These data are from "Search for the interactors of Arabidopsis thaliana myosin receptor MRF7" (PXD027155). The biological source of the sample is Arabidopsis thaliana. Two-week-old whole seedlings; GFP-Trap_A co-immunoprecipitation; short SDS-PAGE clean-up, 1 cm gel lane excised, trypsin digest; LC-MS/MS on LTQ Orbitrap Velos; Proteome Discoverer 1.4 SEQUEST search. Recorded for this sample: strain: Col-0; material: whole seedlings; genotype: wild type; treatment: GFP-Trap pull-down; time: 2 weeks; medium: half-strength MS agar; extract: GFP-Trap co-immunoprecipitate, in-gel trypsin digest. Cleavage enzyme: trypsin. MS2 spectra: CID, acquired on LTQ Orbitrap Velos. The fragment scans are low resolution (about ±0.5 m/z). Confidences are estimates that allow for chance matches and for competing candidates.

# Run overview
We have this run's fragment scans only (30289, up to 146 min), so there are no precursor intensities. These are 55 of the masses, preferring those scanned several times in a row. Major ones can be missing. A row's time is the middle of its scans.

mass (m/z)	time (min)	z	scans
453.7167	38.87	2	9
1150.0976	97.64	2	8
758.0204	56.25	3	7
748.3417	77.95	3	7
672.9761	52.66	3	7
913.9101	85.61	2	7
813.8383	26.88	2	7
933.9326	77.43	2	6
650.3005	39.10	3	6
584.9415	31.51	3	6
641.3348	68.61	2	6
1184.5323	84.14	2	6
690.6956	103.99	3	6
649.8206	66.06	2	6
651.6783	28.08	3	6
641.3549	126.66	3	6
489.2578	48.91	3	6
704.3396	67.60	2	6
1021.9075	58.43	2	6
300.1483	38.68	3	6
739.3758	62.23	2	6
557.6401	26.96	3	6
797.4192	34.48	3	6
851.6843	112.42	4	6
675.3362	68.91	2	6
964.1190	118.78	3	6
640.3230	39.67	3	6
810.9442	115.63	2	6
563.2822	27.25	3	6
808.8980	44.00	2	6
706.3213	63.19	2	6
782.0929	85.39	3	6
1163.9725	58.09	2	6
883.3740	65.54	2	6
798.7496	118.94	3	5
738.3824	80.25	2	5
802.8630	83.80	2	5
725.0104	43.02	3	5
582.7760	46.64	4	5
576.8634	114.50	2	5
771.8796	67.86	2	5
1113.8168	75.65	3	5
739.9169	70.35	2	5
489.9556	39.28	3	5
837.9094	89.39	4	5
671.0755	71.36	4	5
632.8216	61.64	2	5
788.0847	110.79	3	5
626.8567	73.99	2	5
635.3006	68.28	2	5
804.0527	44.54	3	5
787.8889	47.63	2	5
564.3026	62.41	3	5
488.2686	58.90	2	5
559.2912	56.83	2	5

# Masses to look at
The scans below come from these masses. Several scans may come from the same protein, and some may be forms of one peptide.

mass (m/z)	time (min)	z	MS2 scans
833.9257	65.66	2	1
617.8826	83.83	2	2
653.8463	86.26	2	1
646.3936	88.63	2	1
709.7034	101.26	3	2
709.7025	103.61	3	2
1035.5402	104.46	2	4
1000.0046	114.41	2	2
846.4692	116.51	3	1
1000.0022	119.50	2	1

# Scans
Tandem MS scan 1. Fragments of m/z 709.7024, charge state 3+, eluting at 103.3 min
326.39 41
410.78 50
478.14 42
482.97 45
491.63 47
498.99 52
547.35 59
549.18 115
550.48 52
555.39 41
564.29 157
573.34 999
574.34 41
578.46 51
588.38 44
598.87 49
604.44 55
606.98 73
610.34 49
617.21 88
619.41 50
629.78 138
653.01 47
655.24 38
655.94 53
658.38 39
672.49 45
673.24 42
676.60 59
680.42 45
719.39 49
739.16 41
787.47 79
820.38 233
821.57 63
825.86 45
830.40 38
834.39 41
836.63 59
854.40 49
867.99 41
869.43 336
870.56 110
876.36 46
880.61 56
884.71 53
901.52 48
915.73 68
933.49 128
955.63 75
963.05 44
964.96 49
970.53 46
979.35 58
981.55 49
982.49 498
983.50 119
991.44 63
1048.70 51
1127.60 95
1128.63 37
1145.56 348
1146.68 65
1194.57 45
Best hit: KFETLSYLPDLTD[Carbamidomethyl]SELAK
Assignment confidence: 0.60
Lower-ranked matches: KFETLSYLPDLTDSE[Carbamidomethyl]LAK (0.10)
Assigned peaks (top candidate):
- 573.34: y10 2+
- 982.49: b8
- 1145.56: y10
- 869.43: b7
- 820.38: y7
- 564.29: y10-H2O 2+
- 629.78: y11 2+
- 933.49: y8
- 983.50: b8 iso1
- 870.56: b7 iso1
- 1127.60: y10-H2O
- 955.63: b16 2+
- 1146.68: y10 iso1
- 821.57: y7 iso1
- 547.35: y5
- 619.41: b5
- 719.39: y6
- 1194.57: b10
- 834.39: b14 2+
- 1128.63: y10-H2O iso1

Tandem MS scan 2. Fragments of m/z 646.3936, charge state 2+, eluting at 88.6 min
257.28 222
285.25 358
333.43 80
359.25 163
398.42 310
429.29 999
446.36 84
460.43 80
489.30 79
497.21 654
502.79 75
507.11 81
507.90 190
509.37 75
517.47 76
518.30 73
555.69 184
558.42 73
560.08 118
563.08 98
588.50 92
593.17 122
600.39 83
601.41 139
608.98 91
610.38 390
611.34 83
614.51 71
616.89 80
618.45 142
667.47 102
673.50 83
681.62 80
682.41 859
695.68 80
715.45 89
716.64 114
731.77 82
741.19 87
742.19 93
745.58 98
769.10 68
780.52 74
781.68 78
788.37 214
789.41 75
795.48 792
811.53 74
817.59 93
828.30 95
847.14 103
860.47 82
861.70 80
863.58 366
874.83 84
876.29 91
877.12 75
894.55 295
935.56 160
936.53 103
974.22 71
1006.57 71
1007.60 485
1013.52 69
Best hit: [Carbamidomethyl]-NILVIGPVPGQK
Assignment confidence: 0.75
Lower-ranked matches: none in contention
Assigned peaks:
- 429.29: y4
- 682.41: y7
- 795.48: y8
- 497.21: b4
- 1007.60: y10
- 610.38: b5
- 863.58: b8
- 285.25: b2
- 398.42: y8 2+
- 894.55: y9
- 257.28: a2 or y2-H2O
- 667.47: b6
- 611.34: b5 iso1

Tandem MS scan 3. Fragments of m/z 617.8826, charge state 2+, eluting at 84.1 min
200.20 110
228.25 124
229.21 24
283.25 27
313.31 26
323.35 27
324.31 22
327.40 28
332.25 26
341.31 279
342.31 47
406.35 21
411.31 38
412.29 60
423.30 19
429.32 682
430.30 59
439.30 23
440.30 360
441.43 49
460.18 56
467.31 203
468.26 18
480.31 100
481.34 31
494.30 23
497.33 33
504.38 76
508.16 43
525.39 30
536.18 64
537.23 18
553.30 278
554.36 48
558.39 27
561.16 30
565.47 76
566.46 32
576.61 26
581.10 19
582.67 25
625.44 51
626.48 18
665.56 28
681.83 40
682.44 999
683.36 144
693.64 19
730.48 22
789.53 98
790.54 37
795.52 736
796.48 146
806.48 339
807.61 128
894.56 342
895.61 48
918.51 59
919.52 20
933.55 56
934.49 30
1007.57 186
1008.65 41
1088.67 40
Best hit: NILVIGPVPGQK
Assignment confidence: 0.99
Lower-ranked matches: none in contention
Assigned peaks:
- 682.44: y7
- 795.52: y8
- 429.32: y4
- 440.30: b4
- 894.56: y9
- 806.48: b8
- 341.31: b3
- 553.30: b5
- 1007.57: y10
- 796.48: y8 iso1
- 683.36: y7 iso1
- 807.61: b8 iso1
- 228.25: b2
- 200.20: a2
- 789.53: b8-NH3
- 504.38: y10 2+
- 430.30: y4 iso1
- 625.44: y6
- 441.43: b4 iso1
- 554.36: b5 iso1
- 895.61: y9 iso1
- 1008.65: y10 iso1
- 1088.67: b11
- 411.31: y4-H2O
- 790.54: b8-NH3 iso1
- 525.39: a5
- 323.35: b3-H2O
- 332.25: y3
- 423.30: b4-NH3
- 626.48: y6 iso1

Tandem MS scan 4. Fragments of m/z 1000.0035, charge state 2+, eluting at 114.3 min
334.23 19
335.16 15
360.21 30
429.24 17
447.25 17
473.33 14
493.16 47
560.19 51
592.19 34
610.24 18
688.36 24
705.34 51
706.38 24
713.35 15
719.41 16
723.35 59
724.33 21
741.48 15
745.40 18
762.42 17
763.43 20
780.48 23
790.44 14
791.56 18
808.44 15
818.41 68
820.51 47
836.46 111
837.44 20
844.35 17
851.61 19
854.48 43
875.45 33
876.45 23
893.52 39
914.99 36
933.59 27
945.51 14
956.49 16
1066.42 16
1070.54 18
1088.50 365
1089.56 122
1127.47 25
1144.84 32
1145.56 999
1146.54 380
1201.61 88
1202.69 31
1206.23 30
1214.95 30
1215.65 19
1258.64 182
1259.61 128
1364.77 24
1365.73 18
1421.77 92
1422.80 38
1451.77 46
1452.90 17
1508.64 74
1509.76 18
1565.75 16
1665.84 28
Best hit: FETLSYLPDLTD[Carbamidomethyl]SELAK
Assignment confidence: 0.40
Lower-ranked matches: FETLSYLPD[Carbamidomethyl]LTDSELAK (0.25); FETLSYLPDLTDSE[Carbamidomethyl]LAK (0.05)
Assigned peaks (top candidate):
- 1145.56: y10
- 1146.54: y10 iso1
- 1258.64: y11
- 1259.61: y11 iso1
- 836.46: b7-H2O
- 1421.77: y12
- 1508.64: y13
- 723.35: b6-H2O
- 560.19: b5-H2O
- 820.51: y7
- 854.48: b7
- 1422.80: y12 iso1
- 360.21: b3-H2O
- 1509.76: y13 iso1
- 719.41: y6

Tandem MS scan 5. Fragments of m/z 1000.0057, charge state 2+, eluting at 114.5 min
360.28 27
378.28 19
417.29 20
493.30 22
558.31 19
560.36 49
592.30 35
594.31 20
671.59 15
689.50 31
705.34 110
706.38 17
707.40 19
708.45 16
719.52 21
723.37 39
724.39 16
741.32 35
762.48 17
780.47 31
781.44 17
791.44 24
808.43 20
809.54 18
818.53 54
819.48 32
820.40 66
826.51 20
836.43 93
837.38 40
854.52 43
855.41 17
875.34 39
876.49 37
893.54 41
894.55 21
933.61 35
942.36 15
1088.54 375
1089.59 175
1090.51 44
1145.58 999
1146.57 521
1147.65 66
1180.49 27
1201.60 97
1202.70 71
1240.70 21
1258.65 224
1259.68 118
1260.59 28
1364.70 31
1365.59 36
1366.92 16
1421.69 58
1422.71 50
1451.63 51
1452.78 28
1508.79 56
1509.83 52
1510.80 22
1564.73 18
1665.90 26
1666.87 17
Best hit: FETLSYLPDLTD[Carbamidomethyl]SELAK
Assignment confidence: 0.70
Lower-ranked matches: FETLSYLPD[Carbamidomethyl]LTDSELAK (0.10); FETLSYLPDLTDSE[Carbamidomethyl]LAK (0.05)
Assigned peaks (top candidate):
- 1145.58: y10
- 1146.57: y10 iso1
- 1258.65: y11
- 1259.68: y11 iso1
- 836.43: b7-H2O
- 820.40: y7
- 1421.69: y12
- 1508.79: y13
- 1509.83: y13 iso1
- 1422.71: y12 iso1
- 560.36: b5-H2O
- 854.52: b7
- 723.37: b6-H2O
- 741.32: b6
- 360.28: b3-H2O
- 1240.70: y11-H2O
- 719.52: y6
- 855.41: b7 iso1
- 724.39: b6-H2O iso1

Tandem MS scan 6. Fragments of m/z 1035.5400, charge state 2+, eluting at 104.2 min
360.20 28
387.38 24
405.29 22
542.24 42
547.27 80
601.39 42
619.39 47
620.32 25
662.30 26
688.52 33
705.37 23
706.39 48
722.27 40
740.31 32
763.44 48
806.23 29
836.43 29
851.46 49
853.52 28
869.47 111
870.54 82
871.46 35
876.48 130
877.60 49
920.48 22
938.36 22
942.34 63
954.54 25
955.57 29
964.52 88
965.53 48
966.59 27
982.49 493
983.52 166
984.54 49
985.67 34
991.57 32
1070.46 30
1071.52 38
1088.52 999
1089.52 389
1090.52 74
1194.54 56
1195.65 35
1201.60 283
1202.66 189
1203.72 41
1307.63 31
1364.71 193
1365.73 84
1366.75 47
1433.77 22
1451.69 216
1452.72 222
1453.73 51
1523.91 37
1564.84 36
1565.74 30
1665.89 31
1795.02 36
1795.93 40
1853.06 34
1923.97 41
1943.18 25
Best hit: KFETLSYLPDLTDSELAK
Assignment confidence: 0.99
Lower-ranked matches: none in contention
Assigned peaks:
- 1088.52: y10
- 982.49: b8
- 1089.52: y10 iso1
- 1201.60: y11
- 1452.72: y13 iso1
- 1451.69: y13
- 1364.71: y12
- 1202.66: y11 iso1
- 983.52: b8 iso1
- 876.48: y8
- 869.47: b7
- 964.52: b8-H2O
- 1365.73: y12 iso1
- 547.27: y5
- 1194.54: b10
- 877.60: y8 iso1
- 851.46: b7-H2O
- 763.44: y7
- 706.39: b6
- 619.39: b5
- 1795.93: y16 iso1
- 1071.52: y10-NH3
- 1564.84: y14
- 1795.02: y16
- 1195.65: b10 iso1
- 991.57: y9
- 1307.63: b11
- 1665.89: y15
- 1565.74: y14 iso1
- 1070.46: y10-H2O
- 662.30: y6
- 954.54: a8
- 620.32: b5 iso1
- 405.29: b3
- 1433.77: y13-H2O

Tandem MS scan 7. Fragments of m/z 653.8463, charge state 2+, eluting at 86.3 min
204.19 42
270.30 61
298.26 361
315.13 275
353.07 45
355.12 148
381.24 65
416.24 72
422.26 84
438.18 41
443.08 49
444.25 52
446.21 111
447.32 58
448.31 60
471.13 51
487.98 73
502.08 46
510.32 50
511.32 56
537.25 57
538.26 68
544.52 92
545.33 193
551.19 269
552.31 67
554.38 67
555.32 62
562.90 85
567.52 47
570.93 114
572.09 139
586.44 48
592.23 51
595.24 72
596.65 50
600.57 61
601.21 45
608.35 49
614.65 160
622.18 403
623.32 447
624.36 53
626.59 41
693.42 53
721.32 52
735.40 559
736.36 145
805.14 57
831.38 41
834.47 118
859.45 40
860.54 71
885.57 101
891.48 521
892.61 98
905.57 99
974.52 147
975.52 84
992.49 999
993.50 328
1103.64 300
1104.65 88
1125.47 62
Best hit: WQTGVLAEQFK
Assignment confidence: 0.99
Lower-ranked matches: none in contention
Assigned peaks:
- 992.49: y9
- 735.40: y6
- 891.48: y8
- 622.18: y5
- 993.50: y9 iso1
- 315.13: b2
- 551.19: y4
- 974.52: y9-H2O
- 736.36: y6 iso1
- 834.47: y7
- 446.21: y8 2+
- 885.57: b8
- 892.61: y8 iso1
- 422.26: y3
- 416.24: b3
- 552.31: y4 iso1
- 554.38: b5-H2O

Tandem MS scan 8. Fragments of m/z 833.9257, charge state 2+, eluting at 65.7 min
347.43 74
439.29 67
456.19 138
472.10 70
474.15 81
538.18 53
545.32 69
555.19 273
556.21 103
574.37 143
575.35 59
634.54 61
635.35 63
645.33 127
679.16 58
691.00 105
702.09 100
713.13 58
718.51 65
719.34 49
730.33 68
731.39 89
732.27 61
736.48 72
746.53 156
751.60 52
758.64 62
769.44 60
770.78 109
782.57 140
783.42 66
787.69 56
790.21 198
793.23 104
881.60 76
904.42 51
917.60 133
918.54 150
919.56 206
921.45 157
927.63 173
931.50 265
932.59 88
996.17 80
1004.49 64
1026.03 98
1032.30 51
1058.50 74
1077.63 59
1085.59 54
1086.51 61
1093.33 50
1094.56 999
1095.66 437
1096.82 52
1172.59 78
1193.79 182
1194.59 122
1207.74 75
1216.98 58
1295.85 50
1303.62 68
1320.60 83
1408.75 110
Best hit: [Carbamidomethyl]-SNNTVYNATAGGIISK
Assignment confidence: 0.60
Lower-ranked matches: none in contention
Assigned peaks:
- 1094.56: y11
- 1095.66: y11 iso1
- 555.19: b5-H2O
- 931.50: y10
- 1193.79: y12
- 921.45: b8
- 746.53: y8
- 574.37: y6
- 456.19: b4-H2O
- 645.33: y7
- 1194.59: y12 iso1
- 1408.75: y14
- 932.59: y10 iso1
- 1320.60: b13
- 474.15: b4
- 736.48: b6
- 545.32: a5
- 1303.62: b13-NH3
- 1004.49: b9-H2O
- 575.35: y6 iso1
- 1077.63: y11-NH3
- 904.42: b8-NH3

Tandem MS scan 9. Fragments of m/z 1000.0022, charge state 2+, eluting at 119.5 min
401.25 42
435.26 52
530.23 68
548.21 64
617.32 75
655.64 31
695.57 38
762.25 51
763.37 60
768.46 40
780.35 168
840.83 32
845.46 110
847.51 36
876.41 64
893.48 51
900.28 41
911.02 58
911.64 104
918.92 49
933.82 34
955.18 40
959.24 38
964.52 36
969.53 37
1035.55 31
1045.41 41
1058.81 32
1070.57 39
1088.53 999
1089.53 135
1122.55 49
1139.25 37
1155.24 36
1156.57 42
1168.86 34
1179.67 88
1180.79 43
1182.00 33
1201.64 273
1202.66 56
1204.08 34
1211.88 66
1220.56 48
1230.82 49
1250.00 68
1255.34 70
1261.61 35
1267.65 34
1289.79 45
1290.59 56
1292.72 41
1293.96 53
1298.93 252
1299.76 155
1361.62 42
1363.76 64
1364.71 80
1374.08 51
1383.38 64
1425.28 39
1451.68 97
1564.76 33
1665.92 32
Best hit: [Carbamidomethyl]-FETLSYLPDLTDSELAK
Assignment confidence: 0.40
Lower-ranked matches: FE[Carbamidomethyl]TLSYLPDLTDSELAK (0.30)
Assigned peaks (top candidate):
- 1088.53: y10
- 1201.64: y11
- 780.35: b6-H2O
- 1089.53: y10 iso1
- 1451.68: y13
- 1364.71: y12
- 617.32: b5-H2O
- 548.21: b4
- 876.41: y8
- 763.37: y7
- 1202.66: y11 iso1
- 435.26: b3
- 893.48: b7-H2O
- 1070.57: y10-H2O
- 1564.76: y14
- 1665.92: y15

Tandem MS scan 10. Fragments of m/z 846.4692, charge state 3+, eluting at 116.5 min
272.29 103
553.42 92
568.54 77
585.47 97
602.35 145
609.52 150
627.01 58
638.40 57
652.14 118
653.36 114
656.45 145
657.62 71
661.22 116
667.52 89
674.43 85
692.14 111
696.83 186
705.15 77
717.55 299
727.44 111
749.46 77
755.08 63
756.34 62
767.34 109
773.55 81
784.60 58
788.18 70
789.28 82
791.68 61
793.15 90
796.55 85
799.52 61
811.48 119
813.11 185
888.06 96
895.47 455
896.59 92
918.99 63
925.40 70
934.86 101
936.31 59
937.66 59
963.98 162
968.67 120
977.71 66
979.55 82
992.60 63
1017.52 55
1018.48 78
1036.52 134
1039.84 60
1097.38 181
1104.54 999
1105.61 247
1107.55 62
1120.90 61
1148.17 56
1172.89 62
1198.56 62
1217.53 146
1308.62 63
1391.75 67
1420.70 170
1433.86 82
Best hit: NKPVDIEVPQTVLPDTVFEAVVK
Assignment confidence: 0.99
Lower-ranked matches: none in contention
Assigned peaks:
- 1104.54: y10
- 895.47: b8
- 717.55: b13 2+
- 1105.61: y10 iso1
- 813.11: y15-H2O 2+
- 1097.38: b20 2+
- 609.52: y11 2+
- 1217.53: y11
- 602.35: b11-H2O 2+
- 661.22: b12 2+
- 692.14: y6
- 896.59: b8 iso1
- 667.52: b6
- 796.55: b7
- 674.43: y6-H2O
- 1433.86: b13
- 773.55: y14 2+
- 936.31: y17 2+
- 1148.17: y21 2+

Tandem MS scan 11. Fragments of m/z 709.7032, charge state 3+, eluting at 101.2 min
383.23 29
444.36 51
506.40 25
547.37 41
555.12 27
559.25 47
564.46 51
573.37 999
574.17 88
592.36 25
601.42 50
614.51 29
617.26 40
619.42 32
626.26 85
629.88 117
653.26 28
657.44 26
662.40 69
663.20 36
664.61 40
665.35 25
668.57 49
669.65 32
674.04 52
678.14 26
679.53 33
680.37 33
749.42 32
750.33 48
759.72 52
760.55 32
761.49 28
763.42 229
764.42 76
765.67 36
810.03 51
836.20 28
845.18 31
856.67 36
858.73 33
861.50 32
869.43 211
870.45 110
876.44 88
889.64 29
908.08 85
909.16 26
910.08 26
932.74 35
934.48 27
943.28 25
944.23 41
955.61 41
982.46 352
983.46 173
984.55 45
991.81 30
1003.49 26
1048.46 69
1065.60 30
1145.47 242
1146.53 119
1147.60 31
Compared with scan 6, the neutral mass is about 57.02 Da heavier. Shared peaks include that scan's b5, b7, b8, y5, y6, y7 and y8. Moved by the same mass: that scan's y9 to 1048.46, y10 to 1145.47.
Best hit: KFETLSYLPD[Carbamidomethyl]LTDSELAK
Assignment confidence: 0.90
Lower-ranked matches: none in contention
Assigned peaks:
- 573.37: y10 2+
- 982.46: b8
- 1145.47: y10
- 763.42: y7
- 869.43: b7
- 983.46: b8 iso1
- 1146.53: y10 iso1
- 629.88: y11 2+
- 870.45: b7 iso1
- 876.44: y8
- 626.26: b10 2+
- 764.42: y7 iso1
- 1048.46: y9
- 662.40: y6
- 547.37: y5
- 663.20: y6 iso1
- 619.42: b5

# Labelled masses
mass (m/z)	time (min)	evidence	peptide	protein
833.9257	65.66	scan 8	[Carbamidomethyl]-SNNTVYNATAGGIISK (uncertain)	petA, if the peptide is right
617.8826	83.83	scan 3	NILVIGPVPGQK	petA
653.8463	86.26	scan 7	WQTGVLAEQFK	TIR
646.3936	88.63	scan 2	[Carbamidomethyl]-NILVIGPVPGQK (uncertain)	petA, if the peptide is right
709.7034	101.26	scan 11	KFETLSYLPD[Carbamidomethyl]LTDSELAK	RBCS-1A
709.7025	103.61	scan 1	KFETLSYLPDLTD[Carbamidomethyl]SELAK (uncertain)	RBCS-1A, if the peptide is right
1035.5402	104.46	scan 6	KFETLSYLPDLTDSELAK	RBCS-1A
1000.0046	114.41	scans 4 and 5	FETLSYLPDLTD[Carbamidomethyl]SELAK (site uncertain)	RBCS-1A
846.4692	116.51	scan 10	NKPVDIEVPQTVLPDTVFEAVVK	petA
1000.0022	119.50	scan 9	[Carbamidomethyl]-FETLSYLPDLTDSELAK (only a guess)	RBCS-1A, if the peptide is right

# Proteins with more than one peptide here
- Scans 3 and 10: 2 peptides of Cytochrome f (petA, P56771). These scans cover residues 63-85 and 146-157 of its 320 residues. Scans 2 and 8 may belong here too.
- Scans 5, 6 and 11: 2 peptides of Ribulose bisphosphate carboxylase small subunit 1A, chloroplastic (RBCS-1A, P10795). These scans cover residues 66-83 of its 180 residues. Scans 1, 4 and 9 may belong here too.